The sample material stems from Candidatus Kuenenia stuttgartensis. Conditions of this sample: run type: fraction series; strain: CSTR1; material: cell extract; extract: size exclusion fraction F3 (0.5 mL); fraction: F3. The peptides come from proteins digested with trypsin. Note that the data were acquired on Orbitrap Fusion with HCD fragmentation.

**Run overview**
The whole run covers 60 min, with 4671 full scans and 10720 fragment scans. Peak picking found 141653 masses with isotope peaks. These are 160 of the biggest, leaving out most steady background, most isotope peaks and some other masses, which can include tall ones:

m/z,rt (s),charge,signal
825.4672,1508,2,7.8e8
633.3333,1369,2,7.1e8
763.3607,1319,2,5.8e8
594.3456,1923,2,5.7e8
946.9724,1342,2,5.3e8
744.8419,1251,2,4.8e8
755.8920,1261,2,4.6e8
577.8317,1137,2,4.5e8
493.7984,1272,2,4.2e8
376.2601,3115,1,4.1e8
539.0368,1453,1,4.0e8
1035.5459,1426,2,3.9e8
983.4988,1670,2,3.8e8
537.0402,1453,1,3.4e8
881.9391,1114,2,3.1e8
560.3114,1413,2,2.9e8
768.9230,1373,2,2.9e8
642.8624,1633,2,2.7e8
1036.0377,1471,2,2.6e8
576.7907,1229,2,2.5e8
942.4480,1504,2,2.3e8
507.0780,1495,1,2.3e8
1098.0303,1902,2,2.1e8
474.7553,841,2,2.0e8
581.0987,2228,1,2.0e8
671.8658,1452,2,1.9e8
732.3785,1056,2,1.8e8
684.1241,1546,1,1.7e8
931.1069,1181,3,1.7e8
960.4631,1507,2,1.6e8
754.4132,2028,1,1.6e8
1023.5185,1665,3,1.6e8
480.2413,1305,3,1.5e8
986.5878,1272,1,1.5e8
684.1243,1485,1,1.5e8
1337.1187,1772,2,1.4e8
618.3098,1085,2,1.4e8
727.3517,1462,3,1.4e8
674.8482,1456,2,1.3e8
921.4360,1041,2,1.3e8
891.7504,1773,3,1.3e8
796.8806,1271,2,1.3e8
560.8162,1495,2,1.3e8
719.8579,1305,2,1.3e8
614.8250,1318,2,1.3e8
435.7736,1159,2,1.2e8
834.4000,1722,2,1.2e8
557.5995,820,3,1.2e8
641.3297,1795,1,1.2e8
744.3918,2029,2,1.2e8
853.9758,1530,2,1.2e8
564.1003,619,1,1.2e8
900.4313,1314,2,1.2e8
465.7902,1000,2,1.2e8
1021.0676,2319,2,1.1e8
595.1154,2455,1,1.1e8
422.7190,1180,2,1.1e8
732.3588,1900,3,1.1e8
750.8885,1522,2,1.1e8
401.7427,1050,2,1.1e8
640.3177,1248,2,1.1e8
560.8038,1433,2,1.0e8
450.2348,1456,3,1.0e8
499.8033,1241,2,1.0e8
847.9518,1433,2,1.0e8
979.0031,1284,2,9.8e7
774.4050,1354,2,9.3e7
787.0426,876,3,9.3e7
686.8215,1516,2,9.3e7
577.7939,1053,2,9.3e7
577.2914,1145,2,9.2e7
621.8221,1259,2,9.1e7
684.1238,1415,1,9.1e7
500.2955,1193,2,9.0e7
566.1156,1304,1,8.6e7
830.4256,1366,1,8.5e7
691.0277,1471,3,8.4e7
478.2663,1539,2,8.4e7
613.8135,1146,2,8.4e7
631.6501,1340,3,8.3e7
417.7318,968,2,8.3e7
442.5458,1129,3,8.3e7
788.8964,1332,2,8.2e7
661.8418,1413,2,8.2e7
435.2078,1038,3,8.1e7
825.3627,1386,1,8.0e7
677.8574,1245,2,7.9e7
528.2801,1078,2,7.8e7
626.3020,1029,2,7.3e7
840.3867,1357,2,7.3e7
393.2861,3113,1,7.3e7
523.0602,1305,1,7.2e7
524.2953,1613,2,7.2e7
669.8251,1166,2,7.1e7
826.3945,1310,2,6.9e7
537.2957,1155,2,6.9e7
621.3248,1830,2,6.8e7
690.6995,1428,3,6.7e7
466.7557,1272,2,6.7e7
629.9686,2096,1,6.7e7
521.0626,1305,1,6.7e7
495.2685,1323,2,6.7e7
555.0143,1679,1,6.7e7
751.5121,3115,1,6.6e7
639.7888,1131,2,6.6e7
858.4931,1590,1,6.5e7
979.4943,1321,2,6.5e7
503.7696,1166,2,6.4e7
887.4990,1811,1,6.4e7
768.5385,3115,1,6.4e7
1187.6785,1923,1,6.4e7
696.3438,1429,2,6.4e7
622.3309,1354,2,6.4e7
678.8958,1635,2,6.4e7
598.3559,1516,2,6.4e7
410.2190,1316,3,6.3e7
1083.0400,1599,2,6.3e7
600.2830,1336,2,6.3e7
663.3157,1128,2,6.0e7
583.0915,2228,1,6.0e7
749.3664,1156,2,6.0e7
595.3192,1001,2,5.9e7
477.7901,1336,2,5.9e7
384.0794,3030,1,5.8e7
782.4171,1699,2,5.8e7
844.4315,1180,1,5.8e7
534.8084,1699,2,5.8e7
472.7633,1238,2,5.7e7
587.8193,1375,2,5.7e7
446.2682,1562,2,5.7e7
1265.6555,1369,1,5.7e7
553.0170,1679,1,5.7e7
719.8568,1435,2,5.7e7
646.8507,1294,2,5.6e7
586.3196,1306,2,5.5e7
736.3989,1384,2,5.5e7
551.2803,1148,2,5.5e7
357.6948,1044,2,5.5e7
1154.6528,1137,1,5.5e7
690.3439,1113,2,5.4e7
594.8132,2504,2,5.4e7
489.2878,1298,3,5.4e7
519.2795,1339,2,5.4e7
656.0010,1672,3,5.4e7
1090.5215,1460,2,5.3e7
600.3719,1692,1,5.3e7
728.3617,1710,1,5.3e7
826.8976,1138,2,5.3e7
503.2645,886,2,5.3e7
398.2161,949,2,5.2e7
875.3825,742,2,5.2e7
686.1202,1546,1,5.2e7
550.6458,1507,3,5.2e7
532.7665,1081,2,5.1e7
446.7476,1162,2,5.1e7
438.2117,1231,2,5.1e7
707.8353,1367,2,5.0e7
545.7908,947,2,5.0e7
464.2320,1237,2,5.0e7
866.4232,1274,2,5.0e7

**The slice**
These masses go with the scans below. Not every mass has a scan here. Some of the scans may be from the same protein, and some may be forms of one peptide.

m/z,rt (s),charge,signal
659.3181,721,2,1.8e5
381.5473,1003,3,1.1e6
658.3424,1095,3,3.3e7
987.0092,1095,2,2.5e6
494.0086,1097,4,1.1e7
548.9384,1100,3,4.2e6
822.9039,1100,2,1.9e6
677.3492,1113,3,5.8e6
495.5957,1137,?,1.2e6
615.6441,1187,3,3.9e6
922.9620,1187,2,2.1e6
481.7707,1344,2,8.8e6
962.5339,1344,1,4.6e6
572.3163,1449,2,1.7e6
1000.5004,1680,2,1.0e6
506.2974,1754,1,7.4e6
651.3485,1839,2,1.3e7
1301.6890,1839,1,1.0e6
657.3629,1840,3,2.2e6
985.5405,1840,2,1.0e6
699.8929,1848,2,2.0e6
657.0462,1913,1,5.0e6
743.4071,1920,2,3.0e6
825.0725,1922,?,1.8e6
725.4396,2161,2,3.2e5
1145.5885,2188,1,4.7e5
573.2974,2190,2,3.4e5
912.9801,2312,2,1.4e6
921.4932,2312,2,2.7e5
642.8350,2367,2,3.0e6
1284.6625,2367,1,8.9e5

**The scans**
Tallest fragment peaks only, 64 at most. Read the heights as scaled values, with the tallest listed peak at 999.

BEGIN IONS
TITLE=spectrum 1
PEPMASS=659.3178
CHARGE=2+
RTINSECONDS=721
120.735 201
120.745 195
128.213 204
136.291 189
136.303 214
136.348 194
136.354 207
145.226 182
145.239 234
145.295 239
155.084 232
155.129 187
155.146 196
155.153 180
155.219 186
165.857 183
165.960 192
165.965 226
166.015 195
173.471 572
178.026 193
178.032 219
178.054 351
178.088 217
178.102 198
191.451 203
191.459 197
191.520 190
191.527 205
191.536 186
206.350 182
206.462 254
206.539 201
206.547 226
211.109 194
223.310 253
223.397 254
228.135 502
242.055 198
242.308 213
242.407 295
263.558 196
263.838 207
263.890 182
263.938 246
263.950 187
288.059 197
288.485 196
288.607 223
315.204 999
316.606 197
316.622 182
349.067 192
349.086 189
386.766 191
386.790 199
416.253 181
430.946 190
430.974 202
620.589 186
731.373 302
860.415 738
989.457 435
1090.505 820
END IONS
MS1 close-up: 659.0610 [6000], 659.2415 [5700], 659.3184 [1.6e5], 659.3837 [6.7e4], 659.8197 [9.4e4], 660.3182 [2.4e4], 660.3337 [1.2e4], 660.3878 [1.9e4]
Labelled peaks:
y3 +PAK: 315.204
y4 +T: 416.253
y7 +NNS: 731.373
y8 +E: 860.415
y9 +E: 989.457
y10 +T: 1090.505
b2 +LN: 228.135
b2-NH3: 211.109
Peptide: LNTEENNSTPAK
Estimated confidence: 99%

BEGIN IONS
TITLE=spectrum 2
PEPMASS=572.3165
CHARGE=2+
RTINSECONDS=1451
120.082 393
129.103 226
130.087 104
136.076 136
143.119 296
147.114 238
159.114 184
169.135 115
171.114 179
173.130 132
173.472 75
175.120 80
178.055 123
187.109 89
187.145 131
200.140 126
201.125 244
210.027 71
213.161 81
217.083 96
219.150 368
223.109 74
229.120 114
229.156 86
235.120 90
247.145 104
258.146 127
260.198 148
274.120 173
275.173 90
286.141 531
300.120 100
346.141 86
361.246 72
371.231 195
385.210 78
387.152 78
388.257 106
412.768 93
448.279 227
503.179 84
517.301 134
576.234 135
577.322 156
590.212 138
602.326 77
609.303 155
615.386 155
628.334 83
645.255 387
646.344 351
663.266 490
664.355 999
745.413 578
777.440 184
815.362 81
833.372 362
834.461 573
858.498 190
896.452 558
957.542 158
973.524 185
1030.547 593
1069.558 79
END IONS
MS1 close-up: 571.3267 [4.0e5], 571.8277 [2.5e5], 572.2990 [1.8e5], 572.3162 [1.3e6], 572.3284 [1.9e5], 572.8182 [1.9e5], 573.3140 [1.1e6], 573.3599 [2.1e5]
Labelled peaks:
y1 +K: 147.114
y2 +Q: 275.173
y3 +L: 388.257
y4 +E: 517.301
y5 +E: 646.344
y6 +V: 745.413
y7 +I: 858.498
y8 +D: 973.524
y9 +G: 1030.547
b2 +IG: 171.114
b3 +D: 286.141
y1-H2O: 129.103
y1-NH3: 130.087
y3-NH3: 371.231
y5-H2O: 628.334
a2: 143.119
a3: 258.146
internal GDIV: 385.210
Peptide: IGDIVEELQK
Estimated confidence: 99%

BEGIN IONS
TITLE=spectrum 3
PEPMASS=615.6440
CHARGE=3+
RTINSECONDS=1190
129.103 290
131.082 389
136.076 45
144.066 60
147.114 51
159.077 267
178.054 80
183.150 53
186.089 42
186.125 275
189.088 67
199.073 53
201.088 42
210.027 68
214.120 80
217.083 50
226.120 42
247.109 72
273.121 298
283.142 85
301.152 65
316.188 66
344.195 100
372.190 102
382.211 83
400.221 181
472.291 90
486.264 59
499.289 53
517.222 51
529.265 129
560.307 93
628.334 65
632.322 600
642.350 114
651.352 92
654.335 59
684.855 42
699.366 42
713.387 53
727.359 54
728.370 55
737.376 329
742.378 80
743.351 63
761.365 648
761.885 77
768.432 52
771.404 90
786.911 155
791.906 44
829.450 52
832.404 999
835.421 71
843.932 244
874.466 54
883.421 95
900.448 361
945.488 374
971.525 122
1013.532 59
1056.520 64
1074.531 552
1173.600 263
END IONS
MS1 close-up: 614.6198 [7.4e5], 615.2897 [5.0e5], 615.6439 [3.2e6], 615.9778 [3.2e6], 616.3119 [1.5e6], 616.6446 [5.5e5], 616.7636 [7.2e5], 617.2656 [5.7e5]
Labelled peaks:
y3 +PIS: 316.188
y4 +R: 472.291
y5 +C(cam): 632.322
y6 +E: 761.365
y7 +A: 832.404
y8 +I: 945.488
y9 +E: 1074.531
y10 +V: 1173.600
y11++ +K: 651.352
y13++ +GD: 737.376
y14++ +V: 786.911
y15++ +N: 843.932
b2 +SA: 159.077
b3 +N: 273.121
b4 +V: 372.190
b8: 771.404
b9 +E: 900.448
b10 +I: 1013.532
y6-H2O: 743.351
y9-H2O: 1056.520
y11-H2O++: 642.350
y13-H2O++: 728.370
y15-NH3++: 835.421
b9-NH3: 883.421
a2: 131.082
a4: 344.195
internal AN: 186.089
internal NV-CO: 186.125
internal AE: 201.088
internal NV: 214.120
internal GDK: 301.152
internal VGDK: 400.221
internal AEC(cam)R: 517.222
Peptide: SANVGDKVEIAEC(cam)RPIS
Estimated confidence: 99%

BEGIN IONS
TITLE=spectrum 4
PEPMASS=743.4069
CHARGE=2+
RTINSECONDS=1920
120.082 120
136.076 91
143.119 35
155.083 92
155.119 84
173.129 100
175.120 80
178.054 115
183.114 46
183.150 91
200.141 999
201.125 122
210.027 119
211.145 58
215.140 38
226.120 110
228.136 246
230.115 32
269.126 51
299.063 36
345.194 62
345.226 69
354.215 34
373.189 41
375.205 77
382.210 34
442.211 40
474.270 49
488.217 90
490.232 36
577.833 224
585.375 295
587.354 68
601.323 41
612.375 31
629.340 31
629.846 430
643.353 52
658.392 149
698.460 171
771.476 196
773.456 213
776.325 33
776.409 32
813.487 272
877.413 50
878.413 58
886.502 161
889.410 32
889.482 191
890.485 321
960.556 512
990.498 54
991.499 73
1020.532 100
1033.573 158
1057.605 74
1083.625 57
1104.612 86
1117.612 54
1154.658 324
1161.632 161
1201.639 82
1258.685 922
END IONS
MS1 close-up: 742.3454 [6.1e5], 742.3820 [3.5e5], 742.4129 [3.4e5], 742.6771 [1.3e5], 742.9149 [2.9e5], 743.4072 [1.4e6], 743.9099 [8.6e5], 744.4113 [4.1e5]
Labelled peaks:
y1 +R: 175.120
y7: 773.456
y10 +GNI: 1057.605
y11 +P: 1154.658
y11++: 577.833
y12++ +M: 643.353
b2 +SI: 201.125
b2-H2O: 183.114
a2: 173.129
Peptide: SIMPGNIGELLSVR
Estimated confidence: 70%

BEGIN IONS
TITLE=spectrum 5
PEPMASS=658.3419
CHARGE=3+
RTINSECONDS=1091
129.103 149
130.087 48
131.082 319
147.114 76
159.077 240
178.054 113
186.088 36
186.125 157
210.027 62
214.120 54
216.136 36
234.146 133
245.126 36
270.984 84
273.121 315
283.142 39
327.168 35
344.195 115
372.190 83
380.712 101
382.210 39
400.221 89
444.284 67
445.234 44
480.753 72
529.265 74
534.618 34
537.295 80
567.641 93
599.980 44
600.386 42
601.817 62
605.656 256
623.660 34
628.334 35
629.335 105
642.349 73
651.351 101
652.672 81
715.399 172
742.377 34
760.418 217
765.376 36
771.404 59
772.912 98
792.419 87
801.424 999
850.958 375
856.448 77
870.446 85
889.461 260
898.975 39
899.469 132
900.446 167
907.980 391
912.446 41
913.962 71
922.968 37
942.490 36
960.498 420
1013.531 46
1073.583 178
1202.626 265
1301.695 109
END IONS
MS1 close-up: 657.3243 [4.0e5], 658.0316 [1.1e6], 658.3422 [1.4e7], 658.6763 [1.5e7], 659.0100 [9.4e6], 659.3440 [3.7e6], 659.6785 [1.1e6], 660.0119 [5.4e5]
Compared with scan 3, this peptide measures about 128.09 Da heavier. Shared peaks include that scan's b2, b3, b4, b8, b9 and b10. Moved by the same mass: that scan's y3 to 444.284 (y4 here), y4 to 600.386 (y5 here), y5 to 760.418 (y6 here), y6 to 889.461 (y7 here), y7 to 960.498 (y8 here).
Labelled peaks:
y1 +K: 147.114
y2 +S: 234.146
y4 +PI: 444.284
y5 +R: 600.386
y6 +C(cam): 760.418
y6++: 380.712
y7 +E: 889.461
y7++: 445.234
y8 +A: 960.498
y8++: 480.753
y9 +I: 1073.583
y9++: 537.295
y10 +E: 1202.626
y10++: 601.817
y11 +V: 1301.695
y11++: 651.351
y12++ +K: 715.399
y13++ +D: 772.912
y14++ +G: 801.424
y15++ +V: 850.958
y15+++: 567.641
y16++ +N: 907.980
y16+++: 605.656
y17+++ +A: 629.335
b2 +SA: 159.077
b3 +N: 273.121
b4 +V: 372.190
b8: 771.404
b9 +E: 900.446
b10 +I: 1013.531
b14++: 765.376
b16++ +PI: 870.446
b17++ +S: 913.962
y1-H2O: 129.103
y1-NH3: 130.087
y2-H2O: 216.136
y8-H2O: 942.490
y11-H2O++: 642.349
y14-H2O++: 792.419
y16-H2O++: 898.975
y16-NH3++: 899.469
a2: 131.082
a3: 245.126
a4: 344.195
precursor-NH3+++: 652.672
internal AN: 186.088
internal NV-CO: 186.125
internal NV: 214.120
internal VGDK: 400.221
Peptide: SANVGDKVEIAEC(cam)RPISK
Estimated confidence: 99%

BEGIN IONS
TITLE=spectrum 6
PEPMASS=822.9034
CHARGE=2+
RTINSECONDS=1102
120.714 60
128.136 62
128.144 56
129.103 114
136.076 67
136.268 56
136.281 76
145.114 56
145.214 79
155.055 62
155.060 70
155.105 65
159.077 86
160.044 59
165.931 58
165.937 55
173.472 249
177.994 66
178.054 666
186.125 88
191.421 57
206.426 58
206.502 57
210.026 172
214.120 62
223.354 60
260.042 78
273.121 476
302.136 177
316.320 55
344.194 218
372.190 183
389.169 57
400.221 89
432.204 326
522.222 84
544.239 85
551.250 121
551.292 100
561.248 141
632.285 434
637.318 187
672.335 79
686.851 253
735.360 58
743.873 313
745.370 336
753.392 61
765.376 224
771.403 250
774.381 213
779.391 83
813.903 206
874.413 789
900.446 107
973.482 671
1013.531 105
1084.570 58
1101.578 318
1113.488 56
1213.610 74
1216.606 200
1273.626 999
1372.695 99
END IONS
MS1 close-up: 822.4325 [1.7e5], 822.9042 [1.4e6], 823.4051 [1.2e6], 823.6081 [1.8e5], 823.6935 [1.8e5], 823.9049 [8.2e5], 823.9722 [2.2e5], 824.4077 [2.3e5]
Against scan 3, the neutral mass is about 200.12 Da lighter. Shared peaks include that scan's b2, b3, b4, b8, b9 and b10. Shifted by that mass: that scan's y5 to 432.204 (y3 here), y6 to 561.248 (y4 here), y7 to 632.285 (y5 here), y8 to 745.370 (y6 here), y9 to 874.413 (y7 here).
Labelled peaks:
y3 +C(cam)RP: 432.204
y4 +E: 561.248
y5 +A: 632.285
y6 +I: 745.370
y7 +E: 874.413
y8 +V: 973.482
y9 +K: 1101.578
y9++: 551.292
y10 +D: 1216.606
y11 +G: 1273.626
y11++: 637.318
y12 +V: 1372.695
y12++: 686.851
y13++ +N: 743.873
y14++ +A: 779.391
b2 +SA: 159.077
b3 +N: 273.121
b4 +V: 372.190
b6 +GD: 544.239
b7 +K: 672.335
b8 +V: 771.403
b9 +E: 900.446
b10 +I: 1013.531
b11 +A: 1084.570
b12 +E: 1213.610
b14++ +C(cam)R: 765.376
y13-NH3++: 735.360
b8-H2O: 753.392
a4: 344.194
precursor-H2O++: 813.903
internal NV-CO: 186.125
internal NV: 214.120
internal VGDK: 400.221
Peptide: SANVGDKVEIAEC(cam)RP
Estimated confidence: 99%

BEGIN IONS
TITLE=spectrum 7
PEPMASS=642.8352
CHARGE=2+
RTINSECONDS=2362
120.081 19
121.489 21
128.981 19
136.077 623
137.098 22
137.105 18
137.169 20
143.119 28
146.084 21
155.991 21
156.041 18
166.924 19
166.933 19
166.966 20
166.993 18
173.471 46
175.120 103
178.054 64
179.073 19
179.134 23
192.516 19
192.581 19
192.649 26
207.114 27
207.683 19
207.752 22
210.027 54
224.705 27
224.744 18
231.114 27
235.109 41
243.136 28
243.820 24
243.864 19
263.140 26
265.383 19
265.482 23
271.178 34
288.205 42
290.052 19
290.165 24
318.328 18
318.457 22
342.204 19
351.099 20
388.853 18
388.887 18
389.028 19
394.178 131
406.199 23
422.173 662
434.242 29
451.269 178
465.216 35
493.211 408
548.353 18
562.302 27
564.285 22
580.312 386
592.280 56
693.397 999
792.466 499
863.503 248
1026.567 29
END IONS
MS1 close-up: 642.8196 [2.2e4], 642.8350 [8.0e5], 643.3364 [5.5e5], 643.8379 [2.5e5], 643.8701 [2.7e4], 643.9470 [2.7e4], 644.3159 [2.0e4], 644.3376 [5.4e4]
Labelled peaks:
y1 +R: 175.120
y2 +L: 288.205
y3 +Y: 451.269
y4 +E: 580.312
y5 +I: 693.397
y6 +V: 792.466
y7 +A: 863.503
y8 +Y: 1026.567
b3 +(pyro)-QFY: 422.173
b4 +A: 493.211
b5 +V: 592.280
y2-NH3: 271.178
y3-NH3: 434.242
y4-H2O: 562.302
a2: 231.114
a3: 394.178
a4: 465.216
a5: 564.285
internal YA-CO: 207.114
internal YA: 235.109
internal IE: 243.136
internal VIE: 342.204
internal IEY: 406.199
F immonium: 120.081
Y immonium: 136.077
Peptide: (pyro)-QFYAVIEYLR
Estimated confidence: 99%

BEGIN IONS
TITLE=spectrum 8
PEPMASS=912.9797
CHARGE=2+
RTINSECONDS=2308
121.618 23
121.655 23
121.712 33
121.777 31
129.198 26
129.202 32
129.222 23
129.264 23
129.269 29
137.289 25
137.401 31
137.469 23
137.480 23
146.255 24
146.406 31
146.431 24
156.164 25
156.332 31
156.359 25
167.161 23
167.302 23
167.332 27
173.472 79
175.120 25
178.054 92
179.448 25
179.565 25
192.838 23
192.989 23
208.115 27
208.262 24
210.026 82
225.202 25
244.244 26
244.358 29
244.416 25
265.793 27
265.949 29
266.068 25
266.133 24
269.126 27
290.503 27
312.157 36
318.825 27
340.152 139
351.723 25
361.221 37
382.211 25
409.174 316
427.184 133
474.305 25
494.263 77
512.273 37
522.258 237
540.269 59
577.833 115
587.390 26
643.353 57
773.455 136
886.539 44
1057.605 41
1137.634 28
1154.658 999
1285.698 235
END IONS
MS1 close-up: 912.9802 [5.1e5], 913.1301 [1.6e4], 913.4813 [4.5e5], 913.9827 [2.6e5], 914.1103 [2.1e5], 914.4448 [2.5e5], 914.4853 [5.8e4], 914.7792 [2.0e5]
Labelled peaks:
y1 +R: 175.120
y3 +SV: 361.221
y4 +L: 474.305
y5 +L: 587.390
y7 +GE: 773.455
y8 +I: 886.539
y10 +GN: 1057.605
y11 +P: 1154.658
y11++: 577.833
y12 +M: 1285.698
y12++: 643.353
b3 +(pyro)-QEV: 340.152
b4 +S: 427.184
b5 +I: 540.269
y11-NH3: 1137.634
b4-H2O: 409.174
b5-H2O: 522.258
a3: 312.157
a5: 512.273
internal PGN: 269.126
internal PGNI: 382.211
Peptide: (pyro)-QEVSIMPGNIGELLSVR
Estimated confidence: 99%

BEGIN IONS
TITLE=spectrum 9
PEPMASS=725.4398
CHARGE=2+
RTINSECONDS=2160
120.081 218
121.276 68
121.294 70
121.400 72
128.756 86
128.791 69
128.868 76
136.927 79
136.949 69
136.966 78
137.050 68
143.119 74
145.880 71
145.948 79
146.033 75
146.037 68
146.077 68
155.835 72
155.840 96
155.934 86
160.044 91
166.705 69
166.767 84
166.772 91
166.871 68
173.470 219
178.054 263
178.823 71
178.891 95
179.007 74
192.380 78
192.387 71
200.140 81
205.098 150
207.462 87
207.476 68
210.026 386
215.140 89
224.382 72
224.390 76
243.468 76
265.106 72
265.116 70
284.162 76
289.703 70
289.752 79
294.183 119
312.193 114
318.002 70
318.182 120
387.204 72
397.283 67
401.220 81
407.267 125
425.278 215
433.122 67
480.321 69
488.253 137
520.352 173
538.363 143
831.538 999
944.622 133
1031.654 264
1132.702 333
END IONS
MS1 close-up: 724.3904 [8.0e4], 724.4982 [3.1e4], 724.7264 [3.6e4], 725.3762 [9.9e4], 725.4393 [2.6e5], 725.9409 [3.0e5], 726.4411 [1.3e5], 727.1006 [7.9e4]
Labelled peaks:
y2 +FK: 294.183
y3 +L: 407.267
y4 +I: 520.352
y7 +PTI: 831.538
y8 +I: 944.622
y9 +S: 1031.654
y10 +T: 1132.702
b2 +FG: 205.098
b3 +I: 318.182
b4-H2O: 401.220
b5-H2O: 488.253
internal IPT: 312.193
internal IPTI: 425.278
internal PTIIL: 538.363
F immonium: 120.081
Peptide: FGITSIPTIILFK
Estimated confidence: 99%

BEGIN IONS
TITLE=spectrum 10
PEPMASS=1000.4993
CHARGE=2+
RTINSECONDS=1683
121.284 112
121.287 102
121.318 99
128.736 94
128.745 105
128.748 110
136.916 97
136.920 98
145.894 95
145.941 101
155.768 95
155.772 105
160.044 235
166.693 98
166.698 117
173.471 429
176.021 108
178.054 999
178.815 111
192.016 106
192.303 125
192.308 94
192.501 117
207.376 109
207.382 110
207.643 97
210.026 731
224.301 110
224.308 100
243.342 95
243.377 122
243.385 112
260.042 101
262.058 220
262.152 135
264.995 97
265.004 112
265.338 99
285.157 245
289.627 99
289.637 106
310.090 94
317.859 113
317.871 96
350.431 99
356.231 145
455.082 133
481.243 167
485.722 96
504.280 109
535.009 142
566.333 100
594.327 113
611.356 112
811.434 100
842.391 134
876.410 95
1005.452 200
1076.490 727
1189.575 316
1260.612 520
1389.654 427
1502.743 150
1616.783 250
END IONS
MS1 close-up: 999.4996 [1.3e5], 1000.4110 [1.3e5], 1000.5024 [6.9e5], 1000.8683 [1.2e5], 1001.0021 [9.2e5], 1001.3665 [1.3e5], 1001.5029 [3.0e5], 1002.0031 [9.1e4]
Labelled peaks:
y2 +SR: 262.152
y4 +LE: 504.280
y7 +QED: 876.410
y8 +E: 1005.452
y9 +A: 1076.490
y10 +I: 1189.575
y11 +A: 1260.612
y12 +E: 1389.654
y13 +L: 1502.743
y14 +N: 1616.783
b3 +LGN: 285.157
b6 +VNL: 611.356
b8 +EA: 811.434
b5-NH3: 481.243
b6-NH3: 594.327
Peptide: LGNVNLEAIAEQEDLESR
Estimated confidence: 99%

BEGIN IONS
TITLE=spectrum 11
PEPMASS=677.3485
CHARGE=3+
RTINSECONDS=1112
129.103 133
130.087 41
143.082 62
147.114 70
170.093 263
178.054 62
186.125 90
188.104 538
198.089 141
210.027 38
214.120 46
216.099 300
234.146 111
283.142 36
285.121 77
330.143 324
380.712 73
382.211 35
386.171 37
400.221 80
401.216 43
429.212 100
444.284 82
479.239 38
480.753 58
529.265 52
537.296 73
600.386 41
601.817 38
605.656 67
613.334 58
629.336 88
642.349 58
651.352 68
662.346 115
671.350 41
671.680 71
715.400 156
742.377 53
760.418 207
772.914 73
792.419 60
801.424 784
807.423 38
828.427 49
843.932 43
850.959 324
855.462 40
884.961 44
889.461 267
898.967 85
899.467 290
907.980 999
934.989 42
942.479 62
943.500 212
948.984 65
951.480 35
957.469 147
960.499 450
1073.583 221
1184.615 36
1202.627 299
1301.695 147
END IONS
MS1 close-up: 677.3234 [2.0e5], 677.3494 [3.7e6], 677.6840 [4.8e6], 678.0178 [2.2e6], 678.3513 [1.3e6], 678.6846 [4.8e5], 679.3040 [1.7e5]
Compared with scan 5, this peptide measures about 57.02 Da heavier. Shared peaks include that scan's y11++, y12++, y13++, y14++, y15++, y16++, y16+++ and y17+++. Shifted by that mass: scan 5's b2 to 216.099, b3 to 330.143, b4 to 429.212, b8 to 828.427, b9 to 957.469.
Labelled peaks:
y1 +K: 147.114
y2 +S: 234.146
y4 +PI: 444.284
y5 +R: 600.386
y6 +C(cam): 760.418
y6++: 380.712
y7 +E: 889.461
y8 +A: 960.499
y8++: 480.753
y9 +I: 1073.583
y9++: 537.296
y10 +E: 1202.627
y10++: 601.817
y11 +V: 1301.695
y11++: 651.352
y12++ +K: 715.400
y13++ +D: 772.914
y14++ +G: 801.424
y15++ +V: 850.959
y16++ +N: 907.980
y16+++: 605.656
y17++ +A: 943.500
y17+++: 629.336
b2 +(cam)-SA: 216.099
b3 +N: 330.143
b4 +V: 429.212
b8: 828.427
b9 +E: 957.469
b9++: 479.239
b17++: 942.479
y1-H2O: 129.103
y1-NH3: 130.087
y10-H2O: 1184.615
y11-H2O++: 642.349
y14-H2O++: 792.419
y16-NH3++: 899.467
y17-NH3++: 934.989
b2-H2O: 198.089
a2: 188.104
a4: 401.216
precursor-H2O+++: 671.350
precursor-NH3+++: 671.680
internal NV-CO: 186.125
internal NV: 214.120
internal NVGD: 386.171
internal VGDK: 400.221
Peptide: (cam)-SANVGDKVEIAEC(cam)RPISK
Estimated confidence: 85%

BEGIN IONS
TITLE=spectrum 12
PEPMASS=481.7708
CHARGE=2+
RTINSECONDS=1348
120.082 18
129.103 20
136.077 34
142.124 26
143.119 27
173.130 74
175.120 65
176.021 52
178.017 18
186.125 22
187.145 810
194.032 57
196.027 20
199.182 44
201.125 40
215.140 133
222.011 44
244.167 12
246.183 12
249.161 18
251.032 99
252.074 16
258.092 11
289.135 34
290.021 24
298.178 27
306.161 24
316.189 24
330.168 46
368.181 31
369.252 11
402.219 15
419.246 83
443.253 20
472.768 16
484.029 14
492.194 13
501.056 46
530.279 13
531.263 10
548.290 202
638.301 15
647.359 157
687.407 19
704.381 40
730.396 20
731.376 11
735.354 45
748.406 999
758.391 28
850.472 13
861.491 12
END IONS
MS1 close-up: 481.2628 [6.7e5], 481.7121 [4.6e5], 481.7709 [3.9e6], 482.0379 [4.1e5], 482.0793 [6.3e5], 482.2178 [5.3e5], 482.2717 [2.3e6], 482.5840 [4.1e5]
Labelled peaks:
y1 +R: 175.120
y2 +M: 306.161
y3 +I: 419.246
y4 +E: 548.290
y5 +V: 647.359
y6 +T: 748.406
y7 +I: 861.491
b2 +TI: 215.140
b3 +T: 316.189
y2-NH3: 289.135
y3-NH3: 402.219
y4-H2O: 530.279
y4-NH3: 531.263
y6-H2O: 730.396
y6-NH3: 731.376
b3-H2O: 298.178
a2: 187.145
precursor-H2O++: 472.768
internal TV-CO: 173.130
internal TV: 201.125
internal TVE: 330.168
internal ITVE: 443.253
Peptide: TITVEIMR
Estimated confidence: 99%

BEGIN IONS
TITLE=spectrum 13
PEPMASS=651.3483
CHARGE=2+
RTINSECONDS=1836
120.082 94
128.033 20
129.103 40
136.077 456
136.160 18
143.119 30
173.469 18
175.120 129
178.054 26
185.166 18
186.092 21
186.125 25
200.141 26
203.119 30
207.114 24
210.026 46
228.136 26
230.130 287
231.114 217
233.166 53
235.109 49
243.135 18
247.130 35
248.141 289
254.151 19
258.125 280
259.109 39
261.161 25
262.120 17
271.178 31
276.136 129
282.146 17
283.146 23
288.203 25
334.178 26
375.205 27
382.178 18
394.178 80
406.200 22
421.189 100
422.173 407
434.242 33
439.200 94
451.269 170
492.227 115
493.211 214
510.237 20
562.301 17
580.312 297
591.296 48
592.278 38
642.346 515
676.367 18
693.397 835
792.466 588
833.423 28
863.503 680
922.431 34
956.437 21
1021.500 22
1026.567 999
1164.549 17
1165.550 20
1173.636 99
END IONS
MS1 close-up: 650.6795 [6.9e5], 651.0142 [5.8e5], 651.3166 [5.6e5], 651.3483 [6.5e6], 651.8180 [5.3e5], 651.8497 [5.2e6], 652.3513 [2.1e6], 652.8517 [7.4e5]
Relative to scan 7, this peptide measures about 17.03 Da heavier. The peaks in common include scan 7's y1, y2, y3, y4, y5, y6, y7 and y8. Moved by the same mass: scan 7's b3 to 439.200, b4 to 510.237.
Labelled peaks:
y1 +R: 175.120
y2 +L: 288.203
y3 +Y: 451.269
y4 +E: 580.312
y5 +I: 693.397
y6 +V: 792.466
y7 +A: 863.503
y8 +Y: 1026.567
y9 +F: 1173.636
b2 +QF: 276.136
b3 +Y: 439.200
b4 +A: 510.237
y2-NH3: 271.178
y3-NH3: 434.242
y4-H2O: 562.301
y5-NH3: 676.367
b2-H2O: 258.125
b2-NH3: 259.109
b3-H2O: 421.189
b3-NH3: 422.173
b4-H2O: 492.227
b4-NH3: 493.211
b5-H2O: 591.296
b5-NH3: 592.278
b7-H2O: 833.423
a2: 248.141
precursor-H2O++: 642.346
internal YA-CO: 207.114
internal YA: 235.109
internal IE: 243.135
internal YAV: 334.178
internal FYA: 382.178
internal IEY: 406.200
F immonium: 120.082
Y immonium: 136.077
Peptide: QFYAVIEYLR
Estimated confidence: 99%

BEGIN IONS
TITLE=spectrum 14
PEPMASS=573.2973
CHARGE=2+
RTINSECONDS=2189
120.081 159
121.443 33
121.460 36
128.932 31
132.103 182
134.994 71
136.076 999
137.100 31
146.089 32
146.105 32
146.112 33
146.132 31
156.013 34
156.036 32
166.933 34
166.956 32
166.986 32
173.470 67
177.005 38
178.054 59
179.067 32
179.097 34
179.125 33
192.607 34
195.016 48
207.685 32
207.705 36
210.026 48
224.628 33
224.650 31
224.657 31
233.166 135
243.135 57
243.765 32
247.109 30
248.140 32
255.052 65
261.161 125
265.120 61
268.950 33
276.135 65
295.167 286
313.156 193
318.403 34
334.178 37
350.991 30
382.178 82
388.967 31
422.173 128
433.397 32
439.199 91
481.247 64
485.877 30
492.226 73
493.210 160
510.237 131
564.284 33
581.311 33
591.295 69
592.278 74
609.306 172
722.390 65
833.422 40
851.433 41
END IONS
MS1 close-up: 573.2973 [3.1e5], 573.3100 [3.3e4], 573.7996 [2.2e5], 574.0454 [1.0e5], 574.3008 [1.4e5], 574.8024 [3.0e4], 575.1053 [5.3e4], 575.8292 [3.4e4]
Against scan 13, the neutral mass is about 156.10 Da lighter. Shared peaks include that scan's b2, b3 and b4. Shifted by that mass: scan 13's y2 to 132.103 (y1 here), y3 to 295.167 (y2 here).
Labelled peaks:
y1 +L: 132.103
y2 +Y: 295.167
b2 +QF: 276.135
b3 +Y: 439.199
b4 +A: 510.237
b5 +V: 609.306
b6 +I: 722.390
b7 +E: 851.433
b3-NH3: 422.173
b4-H2O: 492.226
b4-NH3: 493.210
b5-H2O: 591.295
b5-NH3: 592.278
b7-H2O: 833.422
a2: 248.140
a5: 581.311
internal IE: 243.135
internal YAV: 334.178
internal FYA: 382.178
internal FYAV: 481.247
F immonium: 120.081
Y immonium: 136.076
Peptide: QFYAVIEYL
Estimated confidence: 99%

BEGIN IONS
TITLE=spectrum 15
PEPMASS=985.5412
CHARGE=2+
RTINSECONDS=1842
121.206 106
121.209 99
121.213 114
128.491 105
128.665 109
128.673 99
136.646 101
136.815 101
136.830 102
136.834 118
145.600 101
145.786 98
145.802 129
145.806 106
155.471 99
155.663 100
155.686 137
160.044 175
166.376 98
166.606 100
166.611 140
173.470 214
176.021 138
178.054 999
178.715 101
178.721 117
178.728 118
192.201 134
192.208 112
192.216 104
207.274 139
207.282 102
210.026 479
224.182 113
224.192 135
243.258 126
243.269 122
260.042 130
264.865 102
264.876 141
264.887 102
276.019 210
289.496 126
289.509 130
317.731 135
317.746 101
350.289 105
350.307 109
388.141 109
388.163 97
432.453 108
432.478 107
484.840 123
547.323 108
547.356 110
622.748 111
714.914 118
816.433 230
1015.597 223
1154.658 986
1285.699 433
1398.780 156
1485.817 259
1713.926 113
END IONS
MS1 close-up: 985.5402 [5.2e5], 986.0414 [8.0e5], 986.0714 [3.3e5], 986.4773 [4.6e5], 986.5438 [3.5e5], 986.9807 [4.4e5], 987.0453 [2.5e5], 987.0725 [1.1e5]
Labelled peaks:
y11: 1154.658
y12 +M: 1285.699
y13 +I: 1398.780
y14 +S: 1485.817
y16 +EV: 1713.926
b7: 816.433
Peptide: KQEVSIMPGNIGELLSVR
Estimated confidence: 90%

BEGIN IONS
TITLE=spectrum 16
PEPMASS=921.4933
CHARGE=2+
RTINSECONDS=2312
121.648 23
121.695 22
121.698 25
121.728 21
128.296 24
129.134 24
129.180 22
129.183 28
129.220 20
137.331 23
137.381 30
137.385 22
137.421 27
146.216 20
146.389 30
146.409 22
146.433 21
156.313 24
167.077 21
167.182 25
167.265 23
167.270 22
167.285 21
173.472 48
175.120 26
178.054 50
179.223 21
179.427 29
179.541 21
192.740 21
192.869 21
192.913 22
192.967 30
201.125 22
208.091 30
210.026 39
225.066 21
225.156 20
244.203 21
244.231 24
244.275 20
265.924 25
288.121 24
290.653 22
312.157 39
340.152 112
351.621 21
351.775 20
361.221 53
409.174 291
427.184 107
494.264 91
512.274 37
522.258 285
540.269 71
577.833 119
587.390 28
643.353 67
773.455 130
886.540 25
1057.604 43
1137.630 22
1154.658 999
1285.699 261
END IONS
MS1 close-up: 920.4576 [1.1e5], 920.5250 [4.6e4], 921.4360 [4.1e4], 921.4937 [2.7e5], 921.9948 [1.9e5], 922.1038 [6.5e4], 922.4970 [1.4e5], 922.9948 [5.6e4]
Against scan 8, this peptide measures about 17.03 Da heavier. Recurring here: scan 8's y5, y7, y8, y10, y11, y11++, y12 and y12++.
Labelled peaks:
y1 +R: 175.120
y3 +SV: 361.221
y5 +LL: 587.390
y7 +GE: 773.455
y8 +I: 886.540
y10 +GN: 1057.604
y11 +P: 1154.658
y11++: 577.833
y12 +M: 1285.699
y12++: 643.353
y11-NH3: 1137.630
b3-NH3: 340.152
b4-NH3: 427.184
b5-NH3: 540.269
internal SI: 201.125
Peptide: QEVSIMPGNIGELLSVR
Estimated confidence: 99%

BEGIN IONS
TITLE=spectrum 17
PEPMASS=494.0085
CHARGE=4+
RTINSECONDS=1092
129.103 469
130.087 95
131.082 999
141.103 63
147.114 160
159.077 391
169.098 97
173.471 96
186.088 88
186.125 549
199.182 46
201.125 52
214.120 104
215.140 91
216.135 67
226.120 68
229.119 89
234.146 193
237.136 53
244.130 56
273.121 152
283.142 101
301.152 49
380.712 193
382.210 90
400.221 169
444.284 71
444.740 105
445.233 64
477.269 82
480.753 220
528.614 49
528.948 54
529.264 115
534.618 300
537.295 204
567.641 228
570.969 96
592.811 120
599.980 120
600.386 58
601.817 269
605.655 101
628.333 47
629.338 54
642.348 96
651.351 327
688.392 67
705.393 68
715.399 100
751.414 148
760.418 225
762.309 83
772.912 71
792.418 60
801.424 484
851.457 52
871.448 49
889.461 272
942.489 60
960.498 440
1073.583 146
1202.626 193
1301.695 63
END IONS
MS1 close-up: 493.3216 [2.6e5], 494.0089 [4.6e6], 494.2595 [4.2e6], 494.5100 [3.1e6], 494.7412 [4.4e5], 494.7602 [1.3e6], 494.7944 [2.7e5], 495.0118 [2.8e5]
Same neutral mass as scan 5, at another charge and at about the same time. The peaks in common include that scan's y11, y11++, y12++, y13++, y14++, y15+++, y16+++ and y17+++.
Labelled peaks:
y1 +K: 147.114
y2 +S: 234.146
y4 +PI: 444.284
y5 +R: 600.386
y6 +C(cam): 760.418
y6++: 380.712
y7 +E: 889.461
y7++: 445.233
y8 +A: 960.498
y8++: 480.753
y9 +I: 1073.583
y9++: 537.295
y10 +E: 1202.626
y10++: 601.817
y11 +V: 1301.695
y11++: 651.351
y12++ +K: 715.399
y12+++: 477.269
y13++ +D: 772.912
y14++ +G: 801.424
y14+++: 534.618
y15+++ +V: 567.641
y16+++ +N: 605.655
y17+++ +A: 629.338
b2 +SA: 159.077
b3 +N: 273.121
y1-H2O: 129.103
y1-NH3: 130.087
y2-H2O: 216.135
y7-H2O: 871.448
y8-H2O: 942.489
y10-H2O++: 592.811
y11-H2O++: 642.348
y14-H2O++: 792.418
a2: 131.082
internal AN: 186.088
internal NV-CO: 186.125
internal IS: 201.125
internal NV: 214.120
internal VE: 229.119
internal DK: 244.130
internal GDK: 301.152
internal VGDK: 400.221
Peptide: SANVGDKVEIAEC(cam)RPISK
Estimated confidence: 99%

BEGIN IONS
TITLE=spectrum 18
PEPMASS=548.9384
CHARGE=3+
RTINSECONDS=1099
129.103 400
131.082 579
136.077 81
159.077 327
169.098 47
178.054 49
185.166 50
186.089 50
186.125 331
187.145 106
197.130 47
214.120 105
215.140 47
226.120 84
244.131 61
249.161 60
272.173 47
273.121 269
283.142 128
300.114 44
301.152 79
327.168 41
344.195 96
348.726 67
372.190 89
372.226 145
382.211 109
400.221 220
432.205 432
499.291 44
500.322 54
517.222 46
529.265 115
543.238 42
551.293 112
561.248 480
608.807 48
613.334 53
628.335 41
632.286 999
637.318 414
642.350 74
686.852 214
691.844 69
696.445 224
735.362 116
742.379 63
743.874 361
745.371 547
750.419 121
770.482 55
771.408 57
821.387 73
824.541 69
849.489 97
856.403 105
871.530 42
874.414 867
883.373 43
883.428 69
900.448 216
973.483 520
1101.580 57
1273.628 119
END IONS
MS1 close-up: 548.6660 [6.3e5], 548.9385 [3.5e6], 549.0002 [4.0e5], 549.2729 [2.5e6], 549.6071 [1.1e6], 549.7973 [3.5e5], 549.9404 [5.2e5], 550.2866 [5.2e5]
Same neutral mass as scan 6, in a different charge state and at about the same time. The peaks in common include scan 6's y7, y8, y9, y9++, y11, y11++, y12++ and y13++.
Labelled peaks:
y2 +RP: 272.173
y3 +C(cam): 432.205
y4 +E: 561.248
y5 +A: 632.286
y6 +I: 745.371
y7 +E: 874.414
y8 +V: 973.483
y9 +K: 1101.580
y9++: 551.293
y10++ +D: 608.807
y11 +G: 1273.628
y11++: 637.318
y12++ +V: 686.852
y13++ +N: 743.874
b2 +SA: 159.077
b3 +N: 273.121
b4 +V: 372.190
b8: 771.408
b9 +E: 900.448
y4-H2O: 543.238
y7-H2O: 856.403
y13-NH3++: 735.362
b9-NH3: 883.428
a2: 131.082
a4: 344.195
internal AN: 186.089
internal NV-CO: 186.125
internal NV: 214.120
internal DK: 244.131
internal GDK: 301.152
internal VGDK: 400.221
internal AEC(cam)R: 517.222
Peptide: SANVGDKVEIAEC(cam)RP
Estimated confidence: 99%

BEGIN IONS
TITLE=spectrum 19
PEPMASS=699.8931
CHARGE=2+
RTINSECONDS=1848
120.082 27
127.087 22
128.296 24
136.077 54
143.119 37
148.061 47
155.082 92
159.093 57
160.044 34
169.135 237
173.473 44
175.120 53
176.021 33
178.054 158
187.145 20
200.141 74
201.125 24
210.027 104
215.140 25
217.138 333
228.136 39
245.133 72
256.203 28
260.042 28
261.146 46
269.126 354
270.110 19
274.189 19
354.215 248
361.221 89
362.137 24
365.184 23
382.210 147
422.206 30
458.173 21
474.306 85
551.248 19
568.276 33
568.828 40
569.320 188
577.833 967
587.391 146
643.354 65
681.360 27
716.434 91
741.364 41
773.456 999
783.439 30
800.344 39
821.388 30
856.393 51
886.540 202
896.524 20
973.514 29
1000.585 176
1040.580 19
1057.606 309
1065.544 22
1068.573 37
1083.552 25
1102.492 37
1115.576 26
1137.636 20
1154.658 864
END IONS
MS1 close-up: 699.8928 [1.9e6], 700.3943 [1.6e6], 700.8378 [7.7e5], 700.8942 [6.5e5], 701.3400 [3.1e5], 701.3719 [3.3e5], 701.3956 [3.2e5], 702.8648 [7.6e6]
Relative to scan 16, this peptide measures about 443.20 Da lighter. Shared peaks include that scan's y3, y5, y7, y8, y10, y11, y11++ and y12++.
Labelled peaks:
y1 +R: 175.120
y2 +V: 274.189
y3 +S: 361.221
y4 +L: 474.306
y5 +L: 587.391
y6 +E: 716.434
y7 +G: 773.456
y8 +I: 886.540
y9 +N: 1000.585
y10 +G: 1057.606
y11 +P: 1154.658
y11++: 577.833
y12++ +M: 643.354
b2 +IM: 245.133
y10-NH3: 1040.580
y11-NH3: 1137.636
y11-H2O++: 568.828
y11-NH3++: 569.320
a2: 217.138
internal PG-CO: 127.087
internal PG: 155.082
internal NI-CO: 200.141
internal LS: 201.125
internal NI: 228.136
internal PGN: 269.126
internal PGNI: 382.210
internal PGNIGE: 568.276
Peptide: IMPGNIGELLSVR
Estimated confidence: 99%

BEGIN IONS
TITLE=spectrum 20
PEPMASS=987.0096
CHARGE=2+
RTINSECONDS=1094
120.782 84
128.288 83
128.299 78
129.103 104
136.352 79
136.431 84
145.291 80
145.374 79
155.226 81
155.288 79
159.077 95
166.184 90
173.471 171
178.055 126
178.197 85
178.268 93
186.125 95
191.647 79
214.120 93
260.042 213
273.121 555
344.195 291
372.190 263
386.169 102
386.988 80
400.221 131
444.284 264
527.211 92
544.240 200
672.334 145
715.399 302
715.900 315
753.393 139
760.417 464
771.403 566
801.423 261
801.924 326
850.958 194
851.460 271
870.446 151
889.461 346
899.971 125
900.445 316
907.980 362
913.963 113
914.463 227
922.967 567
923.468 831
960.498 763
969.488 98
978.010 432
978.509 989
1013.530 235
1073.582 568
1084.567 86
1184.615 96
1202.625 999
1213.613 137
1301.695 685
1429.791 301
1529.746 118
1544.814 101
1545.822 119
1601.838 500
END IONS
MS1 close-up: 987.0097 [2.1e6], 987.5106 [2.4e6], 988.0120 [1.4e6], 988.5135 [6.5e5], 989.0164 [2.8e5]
The same neutral mass as scan 17, at another charge and at about the same time. Shared peaks include that scan's y6, y7, y8, y9, y10, y11, y12++ and y14++.
Labelled peaks:
y4: 444.284
y6 +C(cam)R: 760.417
y7 +E: 889.461
y8 +A: 960.498
y9 +I: 1073.582
y10 +E: 1202.625
y11 +V: 1301.695
y12 +K: 1429.791
y12++: 715.399
y13 +D: 1544.814
y14 +G: 1601.838
y14++: 801.423
y15++ +V: 850.958
y16++ +N: 907.980
b2 +SA: 159.077
b3 +N: 273.121
b4 +V: 372.190
b6 +GD: 544.240
b7 +K: 672.334
b8 +V: 771.403
b9 +E: 900.445
b10 +I: 1013.530
b11 +A: 1084.567
b12 +E: 1213.613
b14 +C(cam)R: 1529.746
b16++ +PI: 870.446
b17++ +S: 913.963
y1-H2O: 129.103
y10-H2O: 1184.615
b6-NH3: 527.211
b8-H2O: 753.393
a4: 344.195
precursor-H2O++: 978.010
precursor-NH3++: 978.509
internal NV-CO: 186.125
internal NV: 214.120
internal NVGD: 386.169
internal VGDK: 400.221
y12++ isotope: 715.900
y14++ isotope: 801.924
y15++ isotope: 851.460
b17++ isotope: 914.463
y13 isotope: 1545.822
Peptide: SANVGDKVEIAEC(cam)RPISK
Estimated confidence: 99%

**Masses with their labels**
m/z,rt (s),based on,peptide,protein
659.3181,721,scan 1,LNTEENNSTPAK,trxA
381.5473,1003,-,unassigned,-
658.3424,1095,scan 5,SANVGDKVEIAEC(cam)RPISK,rpsQ
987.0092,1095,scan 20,SANVGDKVEIAEC(cam)RPISK,rpsQ
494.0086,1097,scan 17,SANVGDKVEIAEC(cam)RPISK,rpsQ
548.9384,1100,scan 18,SANVGDKVEIAEC(cam)RP,rpsQ
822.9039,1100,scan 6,SANVGDKVEIAEC(cam)RP,rpsQ
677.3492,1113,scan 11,(cam)-SANVGDKVEIAEC(cam)RPISK,rpsQ
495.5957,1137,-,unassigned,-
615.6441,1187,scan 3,SANVGDKVEIAEC(cam)RPIS,rpsQ
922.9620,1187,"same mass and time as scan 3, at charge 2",SANVGDKVEIAEC(cam)RPIS,rpsQ
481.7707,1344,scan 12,TITVEIMR,rpsQ
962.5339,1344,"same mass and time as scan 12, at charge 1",TITVEIMR,rpsQ
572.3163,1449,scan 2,IGDIVEELQK,smc
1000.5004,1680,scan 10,LGNVNLEAIAEQEDLESR,smc
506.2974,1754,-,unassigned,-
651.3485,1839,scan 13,QFYAVIEYLR,Hypothetical (Diheme) protein (Q1PZE6)
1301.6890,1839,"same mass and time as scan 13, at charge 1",QFYAVIEYLR,Hypothetical (Diheme) protein (Q1PZE6)
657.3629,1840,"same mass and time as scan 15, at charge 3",KQEVSIMPGNIGELLSVR,Hypothetical (Diheme) protein (Q1PZE6)
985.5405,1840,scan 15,KQEVSIMPGNIGELLSVR,Hypothetical (Diheme) protein (Q1PZE6)
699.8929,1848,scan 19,IMPGNIGELLSVR,Hypothetical (Diheme) protein (Q1PZE6)
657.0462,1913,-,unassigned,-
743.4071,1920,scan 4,SIMPGNIGELLSVR (uncertain),"Hypothetical (Diheme) protein (Q1PZE6), if the peptide is right"
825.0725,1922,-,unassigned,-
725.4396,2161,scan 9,FGITSIPTIILFK,trxA
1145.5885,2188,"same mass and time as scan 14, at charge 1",QFYAVIEYL,Hypothetical (Diheme) protein (Q1PZE6)
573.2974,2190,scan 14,QFYAVIEYL,Hypothetical (Diheme) protein (Q1PZE6)
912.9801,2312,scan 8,(pyro)-QEVSIMPGNIGELLSVR,Hypothetical (Diheme) protein (Q1PZE6)
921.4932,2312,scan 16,QEVSIMPGNIGELLSVR,Hypothetical (Diheme) protein (Q1PZE6)
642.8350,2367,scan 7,(pyro)-QFYAVIEYLR,Hypothetical (Diheme) protein (Q1PZE6)
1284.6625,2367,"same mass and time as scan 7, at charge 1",(pyro)-QFYAVIEYLR,Hypothetical (Diheme) protein (Q1PZE6)

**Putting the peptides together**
- Scans 1 and 9: 2 peptides of Thioredoxin (trxA, Q1PY25, Kuenenia stuttgartiensis). These scans cover residues 59-83 of its 108 residues.
- Scans 2 and 10: 2 peptides of Chromosome partition protein Smc (smc, Q1PZG8, Kuenenia stuttgartiensis). These scans cover residues 191-200 and 1004-1021 of its 1207 residues.
- Scans 3, 5, 6, 11, 12, 17, 18 and 20: 4 peptides of Small ribosomal subunit protein uS17 (rpsQ, Q1Q148, Kuenenia stuttgartiensis). These scans cover residues 26-33 and 58-75 of its 90 residues.
- Scans 7, 8, 13, 14, 15, 16 and 19: 5 peptides of Hypothetical (Diheme) protein (KsCSTR_07890, Q1PZE6, Kuenenia stuttgartiensis). These scans cover residues 286-313 of its 316 residues. Scan 4 may belong here too.